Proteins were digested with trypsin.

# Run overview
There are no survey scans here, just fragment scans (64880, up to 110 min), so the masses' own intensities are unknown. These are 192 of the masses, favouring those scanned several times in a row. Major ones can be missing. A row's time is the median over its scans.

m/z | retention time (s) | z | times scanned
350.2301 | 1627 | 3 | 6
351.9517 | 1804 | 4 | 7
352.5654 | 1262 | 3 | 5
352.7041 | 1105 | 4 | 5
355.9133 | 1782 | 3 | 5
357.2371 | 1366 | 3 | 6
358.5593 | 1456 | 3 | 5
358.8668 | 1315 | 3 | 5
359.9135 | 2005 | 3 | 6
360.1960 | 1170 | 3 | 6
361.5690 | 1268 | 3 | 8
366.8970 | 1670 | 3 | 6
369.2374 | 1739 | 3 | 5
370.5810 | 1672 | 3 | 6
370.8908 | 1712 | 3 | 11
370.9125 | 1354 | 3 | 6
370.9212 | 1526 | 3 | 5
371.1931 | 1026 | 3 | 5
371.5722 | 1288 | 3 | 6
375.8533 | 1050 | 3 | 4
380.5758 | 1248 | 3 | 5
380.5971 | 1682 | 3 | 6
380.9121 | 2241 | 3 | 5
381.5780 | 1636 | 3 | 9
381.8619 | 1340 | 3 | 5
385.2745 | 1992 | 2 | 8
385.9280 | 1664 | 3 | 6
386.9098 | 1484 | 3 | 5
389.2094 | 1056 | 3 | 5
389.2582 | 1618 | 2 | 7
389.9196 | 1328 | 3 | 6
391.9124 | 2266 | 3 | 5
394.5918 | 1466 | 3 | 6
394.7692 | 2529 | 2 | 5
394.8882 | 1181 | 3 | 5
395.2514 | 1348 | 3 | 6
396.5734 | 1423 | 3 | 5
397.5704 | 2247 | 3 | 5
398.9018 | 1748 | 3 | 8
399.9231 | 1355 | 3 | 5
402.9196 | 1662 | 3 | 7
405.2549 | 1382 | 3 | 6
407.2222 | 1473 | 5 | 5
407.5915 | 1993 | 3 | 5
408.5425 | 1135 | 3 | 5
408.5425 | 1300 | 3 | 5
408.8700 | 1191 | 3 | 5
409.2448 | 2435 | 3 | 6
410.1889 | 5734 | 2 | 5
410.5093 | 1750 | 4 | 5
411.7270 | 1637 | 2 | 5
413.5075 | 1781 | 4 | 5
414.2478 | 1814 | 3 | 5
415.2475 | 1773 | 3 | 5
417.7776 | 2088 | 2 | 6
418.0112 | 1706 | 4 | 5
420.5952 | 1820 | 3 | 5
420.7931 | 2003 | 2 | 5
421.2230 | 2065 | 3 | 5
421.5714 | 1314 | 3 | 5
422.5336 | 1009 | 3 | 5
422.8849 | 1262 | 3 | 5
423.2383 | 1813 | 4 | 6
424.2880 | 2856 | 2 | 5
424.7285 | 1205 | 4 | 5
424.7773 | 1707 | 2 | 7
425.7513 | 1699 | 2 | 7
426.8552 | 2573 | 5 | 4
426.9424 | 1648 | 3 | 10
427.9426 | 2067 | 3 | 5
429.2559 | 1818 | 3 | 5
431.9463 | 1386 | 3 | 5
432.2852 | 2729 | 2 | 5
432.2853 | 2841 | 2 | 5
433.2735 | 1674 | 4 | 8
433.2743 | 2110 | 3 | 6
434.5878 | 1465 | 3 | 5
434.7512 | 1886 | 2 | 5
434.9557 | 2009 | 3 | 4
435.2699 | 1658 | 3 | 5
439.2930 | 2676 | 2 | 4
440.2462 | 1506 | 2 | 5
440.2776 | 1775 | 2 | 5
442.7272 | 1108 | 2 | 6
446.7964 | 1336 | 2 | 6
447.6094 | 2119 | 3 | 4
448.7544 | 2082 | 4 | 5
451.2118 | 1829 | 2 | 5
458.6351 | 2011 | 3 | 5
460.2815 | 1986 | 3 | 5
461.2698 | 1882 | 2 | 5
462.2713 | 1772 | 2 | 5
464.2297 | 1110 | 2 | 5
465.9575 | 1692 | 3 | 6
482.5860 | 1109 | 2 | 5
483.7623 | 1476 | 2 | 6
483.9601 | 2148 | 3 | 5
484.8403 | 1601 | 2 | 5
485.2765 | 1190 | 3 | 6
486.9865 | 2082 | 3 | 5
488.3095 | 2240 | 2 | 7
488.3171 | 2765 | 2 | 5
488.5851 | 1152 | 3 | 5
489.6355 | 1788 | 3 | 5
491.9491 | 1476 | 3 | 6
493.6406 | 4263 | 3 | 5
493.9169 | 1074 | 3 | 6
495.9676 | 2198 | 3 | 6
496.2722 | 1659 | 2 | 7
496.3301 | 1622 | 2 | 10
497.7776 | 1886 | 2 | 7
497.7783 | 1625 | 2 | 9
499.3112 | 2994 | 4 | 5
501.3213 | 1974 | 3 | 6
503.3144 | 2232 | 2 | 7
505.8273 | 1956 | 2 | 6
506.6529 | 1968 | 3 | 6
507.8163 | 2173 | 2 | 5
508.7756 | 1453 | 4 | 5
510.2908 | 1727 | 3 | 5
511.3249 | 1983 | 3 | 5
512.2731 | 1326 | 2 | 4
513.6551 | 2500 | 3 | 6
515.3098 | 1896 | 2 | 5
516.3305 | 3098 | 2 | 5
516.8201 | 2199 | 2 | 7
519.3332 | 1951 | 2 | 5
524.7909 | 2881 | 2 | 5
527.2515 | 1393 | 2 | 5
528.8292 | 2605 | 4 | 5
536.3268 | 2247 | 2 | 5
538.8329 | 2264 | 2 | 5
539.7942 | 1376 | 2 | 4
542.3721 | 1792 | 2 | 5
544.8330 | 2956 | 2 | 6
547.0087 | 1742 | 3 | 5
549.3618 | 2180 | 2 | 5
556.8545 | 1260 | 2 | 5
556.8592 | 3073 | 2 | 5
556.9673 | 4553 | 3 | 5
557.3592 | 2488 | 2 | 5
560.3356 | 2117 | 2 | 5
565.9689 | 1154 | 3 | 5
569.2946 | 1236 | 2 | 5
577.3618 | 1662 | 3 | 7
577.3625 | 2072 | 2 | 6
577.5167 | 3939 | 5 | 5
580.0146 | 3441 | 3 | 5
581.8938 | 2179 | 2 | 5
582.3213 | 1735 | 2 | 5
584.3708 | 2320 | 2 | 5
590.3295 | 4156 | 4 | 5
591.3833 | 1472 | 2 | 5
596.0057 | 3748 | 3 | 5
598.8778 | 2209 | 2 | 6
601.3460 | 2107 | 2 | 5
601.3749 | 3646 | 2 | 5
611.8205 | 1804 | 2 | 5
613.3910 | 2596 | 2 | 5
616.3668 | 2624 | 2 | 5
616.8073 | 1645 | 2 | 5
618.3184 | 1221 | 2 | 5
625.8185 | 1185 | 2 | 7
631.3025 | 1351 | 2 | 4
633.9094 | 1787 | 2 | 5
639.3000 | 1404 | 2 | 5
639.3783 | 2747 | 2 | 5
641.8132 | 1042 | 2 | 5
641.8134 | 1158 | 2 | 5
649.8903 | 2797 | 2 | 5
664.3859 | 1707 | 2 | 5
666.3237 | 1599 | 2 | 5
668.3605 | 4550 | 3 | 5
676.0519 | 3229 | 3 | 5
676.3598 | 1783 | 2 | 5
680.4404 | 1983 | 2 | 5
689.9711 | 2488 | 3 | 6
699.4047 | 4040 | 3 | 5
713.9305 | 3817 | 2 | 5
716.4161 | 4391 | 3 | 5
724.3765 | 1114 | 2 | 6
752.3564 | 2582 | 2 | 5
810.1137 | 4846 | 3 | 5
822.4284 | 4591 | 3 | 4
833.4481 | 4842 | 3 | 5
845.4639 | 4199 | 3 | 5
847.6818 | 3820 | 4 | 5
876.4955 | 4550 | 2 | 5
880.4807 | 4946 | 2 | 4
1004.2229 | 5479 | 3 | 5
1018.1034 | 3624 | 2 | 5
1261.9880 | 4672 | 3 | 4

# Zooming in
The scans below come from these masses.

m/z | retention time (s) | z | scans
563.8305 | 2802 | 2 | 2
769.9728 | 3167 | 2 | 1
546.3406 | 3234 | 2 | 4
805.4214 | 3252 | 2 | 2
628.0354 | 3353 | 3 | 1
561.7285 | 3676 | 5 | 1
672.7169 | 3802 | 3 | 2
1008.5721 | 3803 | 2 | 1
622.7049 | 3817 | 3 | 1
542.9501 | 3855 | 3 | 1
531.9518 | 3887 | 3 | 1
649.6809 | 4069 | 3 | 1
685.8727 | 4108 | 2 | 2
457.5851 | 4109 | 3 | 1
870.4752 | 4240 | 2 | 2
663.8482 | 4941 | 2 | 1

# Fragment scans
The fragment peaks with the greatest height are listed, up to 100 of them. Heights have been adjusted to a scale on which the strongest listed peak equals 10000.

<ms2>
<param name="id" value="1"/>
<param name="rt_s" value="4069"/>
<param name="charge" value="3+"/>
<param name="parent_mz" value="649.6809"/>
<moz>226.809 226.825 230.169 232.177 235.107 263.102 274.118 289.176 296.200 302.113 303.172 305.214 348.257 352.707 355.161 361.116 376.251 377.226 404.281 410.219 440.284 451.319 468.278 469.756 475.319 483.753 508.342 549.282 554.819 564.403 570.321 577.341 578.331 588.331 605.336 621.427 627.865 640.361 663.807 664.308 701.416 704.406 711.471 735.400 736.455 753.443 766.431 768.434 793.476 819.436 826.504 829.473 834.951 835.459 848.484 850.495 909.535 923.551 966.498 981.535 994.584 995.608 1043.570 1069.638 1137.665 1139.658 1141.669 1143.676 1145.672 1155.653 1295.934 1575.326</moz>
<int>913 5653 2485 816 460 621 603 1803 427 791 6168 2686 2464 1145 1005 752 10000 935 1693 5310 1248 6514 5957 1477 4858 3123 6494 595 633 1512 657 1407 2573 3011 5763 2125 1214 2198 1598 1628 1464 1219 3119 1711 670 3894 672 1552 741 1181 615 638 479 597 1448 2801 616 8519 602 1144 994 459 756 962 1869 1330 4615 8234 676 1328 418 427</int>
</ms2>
Call: (tmtpro)-YHVN(deam)FMGGDLGK(tmtpro)
Estimated probability: 0.99
Other possibilities: -
Annotated peaks: y(1)+ (451.32); y(2)+ (508.34); b(2)++ (303.17); b(1)+ (468.28); b(2)+ (605.34); b(4)++ (410.22); b(5)++ (483.75); y(6)+ (850.50); whole tag (305.21); y(3)+ (621.43); b(9)++ isotope (664.31); b(9)++ (663.81); a(2)+ (577.34); a(1)+ (440.28); b(3)+ (704.41); b(4)+ (819.44); b(3)++ (352.71); y(7)+ (981.54); int MGGD (361.12); y(5)+ (793.48); y(4)+ (736.46); b(5)+ (966.50)

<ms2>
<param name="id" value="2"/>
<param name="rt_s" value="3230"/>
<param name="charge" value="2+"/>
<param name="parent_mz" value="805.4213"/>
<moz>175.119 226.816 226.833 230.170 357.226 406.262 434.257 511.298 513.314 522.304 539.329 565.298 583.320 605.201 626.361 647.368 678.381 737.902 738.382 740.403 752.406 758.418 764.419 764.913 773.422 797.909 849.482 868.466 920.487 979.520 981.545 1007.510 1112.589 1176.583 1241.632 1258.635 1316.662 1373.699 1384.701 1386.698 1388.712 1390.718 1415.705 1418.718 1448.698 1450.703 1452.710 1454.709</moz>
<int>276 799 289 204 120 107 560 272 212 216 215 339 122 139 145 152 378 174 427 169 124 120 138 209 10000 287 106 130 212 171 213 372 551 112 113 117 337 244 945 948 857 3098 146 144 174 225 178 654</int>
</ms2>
Call: (tmtpro)-EMLQNSPM(ox)ALR
Estimated probability: 0.90
Other possibilities: -
Annotated peaks: prec-CH4SO++ (773.42); b(1)+ (434.26); y(10)-CH4SO+ (1112.59); b(3)+ (678.38); b(6)+ (1007.51); b(2)+ (565.30); y(1)+ (175.12); y(5)-CH4SO+ (539.33); y(9)-CH4SO+ (981.55); b(5)+ (920.49); a(6)+ (979.52); y(7)-CH4SO+ (740.40); y(6)-CH4SO+ (626.36); y(8)-CH4SO+ (868.47); b(9)-CH4SO+ (1258.64); y(10)+ (1176.58); a(1)+ (406.26)

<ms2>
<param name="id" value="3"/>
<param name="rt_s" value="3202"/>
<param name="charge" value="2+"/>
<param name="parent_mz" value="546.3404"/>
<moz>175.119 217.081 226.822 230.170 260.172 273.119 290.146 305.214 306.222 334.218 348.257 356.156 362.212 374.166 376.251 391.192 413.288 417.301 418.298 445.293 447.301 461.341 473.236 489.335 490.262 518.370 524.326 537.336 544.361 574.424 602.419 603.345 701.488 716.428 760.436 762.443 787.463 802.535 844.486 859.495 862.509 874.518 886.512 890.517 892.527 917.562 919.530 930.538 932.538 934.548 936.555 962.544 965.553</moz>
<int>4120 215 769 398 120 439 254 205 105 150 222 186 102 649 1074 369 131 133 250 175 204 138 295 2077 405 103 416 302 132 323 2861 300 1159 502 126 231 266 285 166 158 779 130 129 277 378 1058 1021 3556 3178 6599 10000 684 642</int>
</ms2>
Call: (tmtpro)-ALIVTDR
Estimated probability: 0.99
Other possibilities: -
Annotated peaks: y(1)+ (175.12); b(3)+ (602.42); b(2)+ (489.34); b(4)+ (701.49); b(1)+ (376.25); b(6)+ (917.56); y(3)-NH3+ (374.17); y(6)+ (716.43); y(2)-NH3+ (273.12); y(4)+ (490.26); y(3)+ (391.19); a(3)+ (574.42); prec-H2O++ (537.34); y(5)+ (603.35); y(4)-NH3+ (473.24); b(5)+ (802.54); y(2)+ (290.15); a(1)+ (348.26); whole tag (305.21); a(2)+ (461.34)

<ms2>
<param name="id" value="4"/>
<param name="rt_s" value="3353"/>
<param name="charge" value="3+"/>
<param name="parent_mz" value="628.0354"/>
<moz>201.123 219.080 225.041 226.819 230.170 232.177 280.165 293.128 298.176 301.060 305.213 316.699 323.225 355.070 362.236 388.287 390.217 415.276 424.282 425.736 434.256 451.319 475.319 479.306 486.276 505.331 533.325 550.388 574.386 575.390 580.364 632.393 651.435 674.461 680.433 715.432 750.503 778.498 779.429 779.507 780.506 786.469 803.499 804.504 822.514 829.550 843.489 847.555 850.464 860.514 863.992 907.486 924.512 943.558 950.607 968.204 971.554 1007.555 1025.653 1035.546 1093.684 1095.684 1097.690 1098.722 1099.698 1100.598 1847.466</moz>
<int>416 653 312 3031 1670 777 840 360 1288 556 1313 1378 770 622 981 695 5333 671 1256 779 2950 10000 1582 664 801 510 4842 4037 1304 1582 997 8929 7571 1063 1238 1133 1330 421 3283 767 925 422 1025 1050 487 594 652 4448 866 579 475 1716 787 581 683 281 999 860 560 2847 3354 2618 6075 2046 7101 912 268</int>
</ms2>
Call: (tmtpro)-EVVM(ox)AGQPVTVK(tmtpro)
Estimated probability: 0.99
Other possibilities: -
Annotated peaks: y(1)+ (451.32); b(3)+ (632.39); y(3)+ (651.44); b(2)+ (533.33); y(5)+ (847.56); y(2)+ (550.39); b(4)+ (779.43); b(1)+ (434.26); b(7)+ (1035.55); b(6)+ (907.49); y(4)+ (750.50); whole tag (305.21); int PVT (298.18); y(5)++ (424.28); b(4)-CH4SO+ (715.43); b(5)+ (850.46); a(7)+ (1007.56); int PVT-H2O (280.17); y(5)-H2O++ (415.28); y(6)-H2O++ (479.31); int M(ox)A (219.08); b(6)-CH4SO+ (843.49); y(5)-H2O+ (829.55); a(2)+ (505.33); b(5)-CH4SO+ (786.47); int VT (201.12)

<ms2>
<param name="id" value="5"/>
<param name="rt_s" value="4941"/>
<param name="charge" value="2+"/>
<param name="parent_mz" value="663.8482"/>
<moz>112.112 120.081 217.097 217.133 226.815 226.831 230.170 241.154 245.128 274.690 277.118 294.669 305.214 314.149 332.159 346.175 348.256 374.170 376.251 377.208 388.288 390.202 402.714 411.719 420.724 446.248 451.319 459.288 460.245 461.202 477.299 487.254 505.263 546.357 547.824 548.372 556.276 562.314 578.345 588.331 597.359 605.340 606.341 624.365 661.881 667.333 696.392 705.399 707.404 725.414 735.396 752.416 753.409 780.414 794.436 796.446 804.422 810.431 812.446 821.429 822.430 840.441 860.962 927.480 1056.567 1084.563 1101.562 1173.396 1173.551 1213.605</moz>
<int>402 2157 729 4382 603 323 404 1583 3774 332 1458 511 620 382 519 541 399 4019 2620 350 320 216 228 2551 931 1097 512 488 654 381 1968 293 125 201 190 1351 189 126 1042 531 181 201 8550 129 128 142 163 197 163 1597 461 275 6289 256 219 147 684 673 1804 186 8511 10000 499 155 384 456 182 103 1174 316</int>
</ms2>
Call: unassigned

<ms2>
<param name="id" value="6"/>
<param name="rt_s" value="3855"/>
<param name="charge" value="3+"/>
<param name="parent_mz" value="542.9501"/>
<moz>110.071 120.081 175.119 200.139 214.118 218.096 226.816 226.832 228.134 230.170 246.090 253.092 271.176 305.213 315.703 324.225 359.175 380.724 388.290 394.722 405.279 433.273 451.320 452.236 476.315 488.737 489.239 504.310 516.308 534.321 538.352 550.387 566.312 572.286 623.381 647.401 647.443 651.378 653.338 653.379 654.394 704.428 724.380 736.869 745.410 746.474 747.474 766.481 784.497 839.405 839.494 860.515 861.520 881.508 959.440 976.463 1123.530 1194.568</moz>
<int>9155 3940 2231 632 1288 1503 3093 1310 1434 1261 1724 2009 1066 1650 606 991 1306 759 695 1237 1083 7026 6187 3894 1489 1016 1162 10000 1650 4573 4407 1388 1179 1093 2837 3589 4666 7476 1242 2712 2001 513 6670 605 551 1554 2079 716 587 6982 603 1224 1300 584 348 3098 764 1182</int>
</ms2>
Call: (tmtpro)-QAFHDASFMLR
Estimated probability: 0.99
Other possibilities: -
Annotated peaks: b(2)+ (504.31); Imm-H (110.07); b(3)+ (651.38); b(1)+ (433.27); y(7)+ (839.41); y(6)+ (724.38); Imm-F (120.08); b(5)++ (452.24); y(8)+ (976.46); a(3)+ (623.38); y(1)+ (175.12); int HD (253.09); whole tag (305.21); a(2)+ (476.32); y(5)+ (653.34); b(4)++ (394.72); y(10)+ (1194.57); y(4)+ (566.31); y(8)++ isotope (489.24); a(1)+ (405.28); y(2)-NH3+ (271.18); y(8)++ (488.74); y(9)+ (1123.53); y(8)-NH3+ (959.44)

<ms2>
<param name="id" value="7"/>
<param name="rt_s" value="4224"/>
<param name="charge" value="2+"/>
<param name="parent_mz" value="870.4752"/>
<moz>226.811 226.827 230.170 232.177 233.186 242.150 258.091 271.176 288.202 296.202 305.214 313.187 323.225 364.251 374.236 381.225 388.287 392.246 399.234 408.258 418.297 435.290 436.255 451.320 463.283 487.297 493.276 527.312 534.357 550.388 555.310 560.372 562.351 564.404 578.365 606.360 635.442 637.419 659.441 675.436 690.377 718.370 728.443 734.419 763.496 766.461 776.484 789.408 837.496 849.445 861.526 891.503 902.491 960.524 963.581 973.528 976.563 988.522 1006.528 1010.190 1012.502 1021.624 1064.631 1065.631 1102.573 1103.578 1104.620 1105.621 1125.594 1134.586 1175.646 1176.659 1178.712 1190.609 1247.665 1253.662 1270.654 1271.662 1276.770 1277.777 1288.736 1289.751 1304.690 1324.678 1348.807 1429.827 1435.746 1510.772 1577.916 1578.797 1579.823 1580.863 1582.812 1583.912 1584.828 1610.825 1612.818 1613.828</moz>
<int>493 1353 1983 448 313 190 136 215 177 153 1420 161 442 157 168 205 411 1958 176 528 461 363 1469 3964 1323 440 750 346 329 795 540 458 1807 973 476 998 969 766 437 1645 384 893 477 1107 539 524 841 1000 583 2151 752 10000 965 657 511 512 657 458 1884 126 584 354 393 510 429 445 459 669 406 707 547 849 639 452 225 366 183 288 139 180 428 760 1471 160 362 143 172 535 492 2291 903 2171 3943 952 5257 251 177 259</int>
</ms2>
Call: (tmtpro)-MGLQN(deam)YLQAQIR
Estimated probability: 0.99
Other possibilities: -
Annotated peaks: y(7)+ (891.50); b(5)+ (849.45); y(8)+ (1006.53); y(11)+ (1304.69); b(1)+ (436.26); whole tag (305.21); b(4)+ (734.42); b(3)+ (606.36); b(2)+ (493.28); y(9)+ (1134.59); b(6)+ (1012.50); a(1)+ (408.26); y(6)+ (728.44); a(3)+ (578.37); y(4)+ (487.30); b(7)+ (1125.59); b(8)+ (1253.66); y(10)+ (1247.67); y(2)-NH3+ (271.18); y(2)+ (288.20); y(3)-NH3+ (399.23); int LQA (313.19); b(9)+ (1324.68)

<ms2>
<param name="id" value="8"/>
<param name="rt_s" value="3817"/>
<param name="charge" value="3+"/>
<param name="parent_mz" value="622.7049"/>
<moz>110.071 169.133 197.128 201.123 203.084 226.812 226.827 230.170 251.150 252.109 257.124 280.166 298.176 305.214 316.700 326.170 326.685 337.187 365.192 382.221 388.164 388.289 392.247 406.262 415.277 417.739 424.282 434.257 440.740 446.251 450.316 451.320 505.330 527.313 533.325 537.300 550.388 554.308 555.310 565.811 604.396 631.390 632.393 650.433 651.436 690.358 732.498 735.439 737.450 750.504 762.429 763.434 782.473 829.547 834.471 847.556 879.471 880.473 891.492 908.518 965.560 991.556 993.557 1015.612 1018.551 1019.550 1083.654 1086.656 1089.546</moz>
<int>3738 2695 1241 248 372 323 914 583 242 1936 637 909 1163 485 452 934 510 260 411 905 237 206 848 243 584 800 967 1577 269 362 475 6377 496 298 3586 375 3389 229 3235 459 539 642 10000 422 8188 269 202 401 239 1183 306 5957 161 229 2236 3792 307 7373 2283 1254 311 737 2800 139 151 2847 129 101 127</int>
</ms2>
Relative to scan 4, the neutral mass is about 15.99 Da lighter. Shared peaks include scan 4's b(2)+, b(3)+, y(1)+, y(2)+, y(3)+, y(4)+, y(5)+ and y(5)++. Shifted by that mass: that scan's b(4)+ to 763.43, b(5)+ to 834.47, b(6)+ to 891.49, b(7)+ to 1019.55.
Call: (tmtpro)-EVVMAGQPVTVK(tmtpro)
Estimated probability: 0.99
Other possibilities: -
Annotated peaks: b(3)+ (632.39); y(3)+ (651.44); y(1)+ (451.32); b(4)+ (763.43); y(5)+ (847.56); b(2)+ (533.33); y(2)+ (550.39); b(7)+ (1019.55); int PV-CO (169.13); b(6)+ (891.49); b(5)+ (834.47); b(1)+ (434.26); int PV (197.13); y(4)+ (750.50); int PVT (298.18); y(5)++ (424.28); int PVT-H2O (280.17); a(7)+ (991.56); int AGQ (257.12); y(5)-H2O++ (415.28); a(3)+ (604.40); a(2)+ (505.33); whole tag (305.21); a(4)+ (735.44); int MA (203.08); int VT (201.12); a(1)+ (406.26); int MAGQ (388.16); y(5)-H2O+ (829.55); y(4)-H2O+ (732.50); y(7)-NH3+ (1015.61); y(8)-NH3+ (1086.66)

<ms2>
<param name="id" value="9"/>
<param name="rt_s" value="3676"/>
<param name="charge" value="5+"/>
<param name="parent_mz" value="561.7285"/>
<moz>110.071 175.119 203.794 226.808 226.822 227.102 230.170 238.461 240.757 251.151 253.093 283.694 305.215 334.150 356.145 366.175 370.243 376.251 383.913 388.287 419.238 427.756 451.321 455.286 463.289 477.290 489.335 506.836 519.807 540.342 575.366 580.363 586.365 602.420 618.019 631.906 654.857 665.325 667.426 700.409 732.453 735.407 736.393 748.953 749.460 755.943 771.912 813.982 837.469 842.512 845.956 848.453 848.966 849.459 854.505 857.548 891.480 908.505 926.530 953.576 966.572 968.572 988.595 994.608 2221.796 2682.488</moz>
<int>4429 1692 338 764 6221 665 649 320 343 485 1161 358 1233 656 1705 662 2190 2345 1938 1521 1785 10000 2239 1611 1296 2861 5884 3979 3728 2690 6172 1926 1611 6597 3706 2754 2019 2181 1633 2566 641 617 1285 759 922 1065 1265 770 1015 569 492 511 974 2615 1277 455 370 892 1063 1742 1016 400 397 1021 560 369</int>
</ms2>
Call: (tmtpro)-ALIHDVPEEYAIHK(tmtpro)EK(tmtpro)
Estimated probability: 0.99
Other possibilities: -
Annotated peaks: b(5)++ (427.76); b(3)+ (602.42); y(4)++ (575.37); b(2)+ (489.34); Imm-H (110.07); y(3)++ (506.84); y(10)+++ (618.02); b(6)++ (477.29); y(5)++ (631.91); b(1)+ (376.25); y(1)+ (451.32); b(4)++ (370.24); b(9)++ (654.86); y(4)+++ (383.91); y(2)+ (580.36); b(6)+ (953.58); int PEE (356.15); y(6)++ (667.43); b(10)++ (736.39); b(5)+ (854.51); b(11)++ (771.91); whole tag (305.22); int HD (253.09); y(10)++ (926.53); y(7)++ isotope (749.46); y(7)++ (748.95); int PE (227.10); int IHD (366.18); int IH (251.15)
Further peaks fit a co-eluting peptide: (tmtpro)-MNDIAHNLAQVR/3 at m/z 562.64, with y(1)+ (175.12); y(5)+ (586.37); b(3)+ (665.33); y(6)+ (700.41); y(7)+ (837.47); y(8)+ (908.51)

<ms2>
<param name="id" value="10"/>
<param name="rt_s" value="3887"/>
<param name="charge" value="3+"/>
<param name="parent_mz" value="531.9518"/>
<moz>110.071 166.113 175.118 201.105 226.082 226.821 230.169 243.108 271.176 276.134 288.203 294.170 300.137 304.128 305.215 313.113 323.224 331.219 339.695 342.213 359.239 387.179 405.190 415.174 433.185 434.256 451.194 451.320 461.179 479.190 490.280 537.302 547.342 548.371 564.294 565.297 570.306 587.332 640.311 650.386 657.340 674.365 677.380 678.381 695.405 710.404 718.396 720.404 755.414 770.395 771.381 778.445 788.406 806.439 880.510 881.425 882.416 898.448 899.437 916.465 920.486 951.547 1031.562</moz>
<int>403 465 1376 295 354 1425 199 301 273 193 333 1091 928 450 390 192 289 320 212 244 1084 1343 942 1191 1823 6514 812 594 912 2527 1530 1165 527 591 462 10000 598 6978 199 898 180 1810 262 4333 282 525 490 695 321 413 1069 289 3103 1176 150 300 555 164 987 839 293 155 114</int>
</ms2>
Compared with scan 2, this peptide measures about 15.99 Da lighter. The peaks in common include that scan's b(1)+, b(2)+, b(3)+, b(5)+ and y(1)+.
Call: (tmtpro)-EMLQNSPMALR
Estimated probability: 0.99
Other possibilities: -
Annotated peaks: b(2)+ (565.30); y(5)+ (587.33); b(1)+ (434.26); b(3)+ (678.38); y(7)+ (788.41); y(6)+ (674.37); y(4)+ (490.28); y(1)+ (175.12); b(4)+ (806.44); a(2)+ (537.30); y(5)++ (294.17); y(3)+ (359.24); y(7)-NH3+ (771.38); y(8)-NH3+ (899.44); int PMA (300.14); a(3)+ (650.39); y(8)+ (916.47); y(5)-NH3+ (570.31); y(7)-H2O+ (770.40); whole tag (305.22); y(2)+ (288.20); int QN (243.11); b(5)+ (920.49); a(4)+ (778.45); y(2)-NH3+ (271.18); y(3)-NH3+ (342.21); y(6)-NH3+ (657.34); y(8)-H2O+ (898.45)

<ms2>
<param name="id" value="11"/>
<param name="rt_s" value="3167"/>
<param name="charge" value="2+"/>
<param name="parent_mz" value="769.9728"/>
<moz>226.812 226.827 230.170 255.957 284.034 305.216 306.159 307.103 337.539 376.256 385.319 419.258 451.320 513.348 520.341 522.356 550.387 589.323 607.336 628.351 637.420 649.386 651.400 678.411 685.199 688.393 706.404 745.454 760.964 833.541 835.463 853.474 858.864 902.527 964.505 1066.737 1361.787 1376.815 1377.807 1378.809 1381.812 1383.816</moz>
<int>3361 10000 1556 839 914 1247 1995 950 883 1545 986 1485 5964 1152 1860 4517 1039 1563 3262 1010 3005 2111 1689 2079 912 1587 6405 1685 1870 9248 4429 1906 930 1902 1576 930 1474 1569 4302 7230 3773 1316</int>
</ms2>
Call: (tmtpro)-NSTVPVSVK(tmtpro)
Estimated probability: 0.99
Other possibilities: -
Annotated peaks: y(5)+ (833.54); b(4)+ (706.40); y(1)+ (451.32); b(3)+ (607.34); y(3)+ (637.42); a(4)+ (678.41); b(6)+ (902.53); prec-H2O++ (760.96); b(4)-H2O+ (688.39); b(3)-H2O+ (589.32); b(1)+ (419.26); whole tag (305.22); y(2)+ (550.39)

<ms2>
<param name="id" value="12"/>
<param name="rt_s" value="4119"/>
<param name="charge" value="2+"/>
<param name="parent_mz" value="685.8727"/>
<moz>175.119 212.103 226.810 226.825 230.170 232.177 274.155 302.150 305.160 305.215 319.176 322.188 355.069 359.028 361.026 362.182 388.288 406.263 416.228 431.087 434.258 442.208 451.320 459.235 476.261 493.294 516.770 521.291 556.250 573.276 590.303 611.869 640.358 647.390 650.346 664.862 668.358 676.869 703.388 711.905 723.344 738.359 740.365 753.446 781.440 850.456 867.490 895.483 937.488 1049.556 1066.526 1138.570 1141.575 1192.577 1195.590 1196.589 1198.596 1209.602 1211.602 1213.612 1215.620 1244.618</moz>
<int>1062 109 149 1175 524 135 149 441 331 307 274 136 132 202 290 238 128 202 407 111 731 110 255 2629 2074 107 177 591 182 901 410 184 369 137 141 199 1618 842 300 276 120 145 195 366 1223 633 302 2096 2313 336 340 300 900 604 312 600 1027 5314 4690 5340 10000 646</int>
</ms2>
Call: (tmtpro)-ESFLNPGFR
Estimated probability: 0.99
Other possibilities: -
Annotated peaks: y(4)-NH3+ (459.24); y(8)+ (937.49); b(5)+ (895.48); y(4)+ (476.26); b(3)+ (668.36); b(4)+ (781.44); y(1)+ (175.12); y(5)-NH3+ (573.28); prec-H2O++ (676.87); b(1)+ (434.26); y(7)+ (850.46); b(2)+ (521.29); int PGF (302.15); y(5)+ (590.30); a(3)+ (640.36); a(4)+ (753.45); b(7)+ (1049.56); y(2)-NH3+ (305.16); whole tag (305.22); a(5)+ (867.49); y(6)+ (703.39); y(3)-NH3+ (362.18); a(1)+ (406.26); b(3)-H2O+ (650.35); y(2)+ (322.19); a(2)+ (493.29)

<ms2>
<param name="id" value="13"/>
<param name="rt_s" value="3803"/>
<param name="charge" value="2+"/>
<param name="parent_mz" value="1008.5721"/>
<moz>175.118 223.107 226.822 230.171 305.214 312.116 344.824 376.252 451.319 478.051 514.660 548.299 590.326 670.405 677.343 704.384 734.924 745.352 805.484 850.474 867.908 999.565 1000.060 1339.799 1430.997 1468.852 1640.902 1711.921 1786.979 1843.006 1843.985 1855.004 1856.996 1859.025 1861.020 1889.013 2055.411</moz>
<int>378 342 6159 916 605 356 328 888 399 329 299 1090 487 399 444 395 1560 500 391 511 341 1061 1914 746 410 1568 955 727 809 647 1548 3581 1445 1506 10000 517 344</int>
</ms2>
Call: (tmtpro)-AGDEGK(tmtpro)LFGSIGTR
Estimated probability: 0.90
Other possibilities: -
Annotated peaks: prec-NH3++ (1000.06); y(11)+ (1468.85); y(11)++ (734.92); b(3)+ (548.30); prec-H2O++ (999.57); y(13)+ (1640.90); b(1)+ (376.25); y(10)+ (1339.80); whole tag (305.21); y(8)+ (850.47); y(6)+ (590.33); b(4)+ (677.34); y(10)++ (670.41); y(1)+ (175.12)

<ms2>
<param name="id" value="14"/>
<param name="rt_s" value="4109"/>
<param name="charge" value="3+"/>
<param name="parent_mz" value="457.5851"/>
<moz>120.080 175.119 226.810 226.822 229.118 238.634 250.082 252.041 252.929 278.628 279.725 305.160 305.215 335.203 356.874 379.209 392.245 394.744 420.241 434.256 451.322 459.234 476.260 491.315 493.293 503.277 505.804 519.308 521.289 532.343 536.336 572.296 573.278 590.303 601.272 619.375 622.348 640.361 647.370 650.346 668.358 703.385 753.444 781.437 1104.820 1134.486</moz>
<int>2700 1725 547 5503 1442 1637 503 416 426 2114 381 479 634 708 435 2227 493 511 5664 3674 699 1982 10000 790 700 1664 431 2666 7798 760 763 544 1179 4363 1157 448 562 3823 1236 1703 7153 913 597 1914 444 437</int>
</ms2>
The same neutral mass as scan 12, in a different charge state and at about the same time. Recurring here: that scan's b(1)+, b(2)+, b(3)+, b(4)+, y(1)+, y(4)+, y(5)+ and y(6)+.
Call: (tmtpro)-ESFLNPGFR
Estimated probability: 0.99
Other possibilities: -
Annotated peaks: y(4)+ (476.26); b(2)+ (521.29); b(3)+ (668.36); y(5)+ (590.30); a(3)+ (640.36); b(1)+ (434.26); Imm-F (120.08); y(3)+ (379.21); y(4)-NH3+ (459.23); b(4)+ (781.44); y(1)+ (175.12); b(3)-H2O+ (650.35); b(2)-H2O+ (503.28); y(4)++ (238.63); y(5)-NH3+ (573.28); y(6)+ (703.39); a(2)+ (493.29); whole tag (305.22); a(4)+ (753.44); y(2)-NH3+ (305.16)

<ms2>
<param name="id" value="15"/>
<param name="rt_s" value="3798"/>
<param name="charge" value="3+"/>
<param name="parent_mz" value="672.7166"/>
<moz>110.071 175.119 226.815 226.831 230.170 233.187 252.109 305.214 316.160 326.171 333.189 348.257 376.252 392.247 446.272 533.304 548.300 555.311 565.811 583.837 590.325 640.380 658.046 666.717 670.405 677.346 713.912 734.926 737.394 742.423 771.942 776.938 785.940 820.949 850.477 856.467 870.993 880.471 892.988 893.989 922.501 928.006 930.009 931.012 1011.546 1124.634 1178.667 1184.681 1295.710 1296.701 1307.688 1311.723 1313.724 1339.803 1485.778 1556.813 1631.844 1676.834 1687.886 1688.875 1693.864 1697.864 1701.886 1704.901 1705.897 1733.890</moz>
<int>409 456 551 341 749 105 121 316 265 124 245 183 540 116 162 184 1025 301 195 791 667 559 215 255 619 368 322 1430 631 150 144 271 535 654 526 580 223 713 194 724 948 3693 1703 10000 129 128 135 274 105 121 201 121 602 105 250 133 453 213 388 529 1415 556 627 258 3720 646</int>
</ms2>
Same neutral mass as scan 13, in a different charge state and at about the same time. Recurring here: that scan's b(3)+, b(4)+, y(1)+, y(6)+, y(8)+, y(10)+, y(10)++ and y(11)++.
Call: (tmtpro)-AGDEGK(tmtpro)LFGSIGTR
Estimated probability: 0.99
Other possibilities: -
Annotated peaks: y(11)++ (734.93); b(3)+ (548.30); b(6)++ (583.84); y(6)+ (590.33); y(13)++ (820.95); y(7)+ (737.39); y(10)++ (670.41); b(7)++ (640.38); b(1)+ (376.25); b(10)++ (785.94); y(8)+ (850.48); y(1)+ (175.12); b(4)+ (677.35); b(8)++ (713.91); whole tag (305.21); b(10)-H2O++ (776.94); y(3)-NH3+ (316.16); prec-H2O+++ (666.72); y(3)+ (333.19); b(12)++ (870.99); y(5)+ (533.30); a(1)+ (348.26); y(4)+ (446.27); b(9)++ (742.42); y(10)+ (1339.80)

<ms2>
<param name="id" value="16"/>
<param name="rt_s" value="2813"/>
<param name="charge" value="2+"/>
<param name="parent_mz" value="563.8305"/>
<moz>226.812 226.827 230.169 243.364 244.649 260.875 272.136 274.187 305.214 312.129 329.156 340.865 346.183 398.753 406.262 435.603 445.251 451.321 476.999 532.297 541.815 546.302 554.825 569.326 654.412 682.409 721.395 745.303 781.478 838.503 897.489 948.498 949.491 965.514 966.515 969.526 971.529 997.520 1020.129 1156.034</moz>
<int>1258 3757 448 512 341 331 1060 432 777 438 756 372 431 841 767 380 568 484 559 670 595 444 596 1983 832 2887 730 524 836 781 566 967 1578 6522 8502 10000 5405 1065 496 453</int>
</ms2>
Call: (tmtpro)-TYLVGNR
Estimated probability: 0.99
Other possibilities: -
Annotated peaks: b(3)+ (682.41); b(2)+ (569.33); y(2)-NH3+ (272.14); b(4)+ (781.48); a(3)+ (654.41); b(5)+ (838.50); whole tag (305.21); b(1)+ (406.26); y(3)-NH3+ (329.16); y(6)+ (721.40); prec-H2O++ (554.83); y(4)+ (445.25); y(3)+ (346.18)

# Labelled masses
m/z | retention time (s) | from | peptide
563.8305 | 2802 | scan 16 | (tmtpro)-TYLVGNR
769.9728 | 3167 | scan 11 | (tmtpro)-NSTVPVSVK(tmtpro)
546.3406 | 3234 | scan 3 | (tmtpro)-ALIVTDR
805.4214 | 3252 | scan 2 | (tmtpro)-EMLQNSPM(ox)ALR
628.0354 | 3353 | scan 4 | (tmtpro)-EVVM(ox)AGQPVTVK(tmtpro)
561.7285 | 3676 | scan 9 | (tmtpro)-ALIHDVPEEYAIHK(tmtpro)EK(tmtpro)
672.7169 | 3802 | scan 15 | (tmtpro)-AGDEGK(tmtpro)LFGSIGTR
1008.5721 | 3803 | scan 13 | (tmtpro)-AGDEGK(tmtpro)LFGSIGTR
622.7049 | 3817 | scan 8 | (tmtpro)-EVVMAGQPVTVK(tmtpro)
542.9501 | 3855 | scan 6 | (tmtpro)-QAFHDASFMLR
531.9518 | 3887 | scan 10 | (tmtpro)-EMLQNSPMALR
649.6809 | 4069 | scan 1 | (tmtpro)-YHVN(deam)FMGGDLGK(tmtpro)
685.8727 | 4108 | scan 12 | (tmtpro)-ESFLNPGFR
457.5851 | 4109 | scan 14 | (tmtpro)-ESFLNPGFR
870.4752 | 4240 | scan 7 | (tmtpro)-MGLQN(deam)YLQAQIR
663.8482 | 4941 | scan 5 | unknown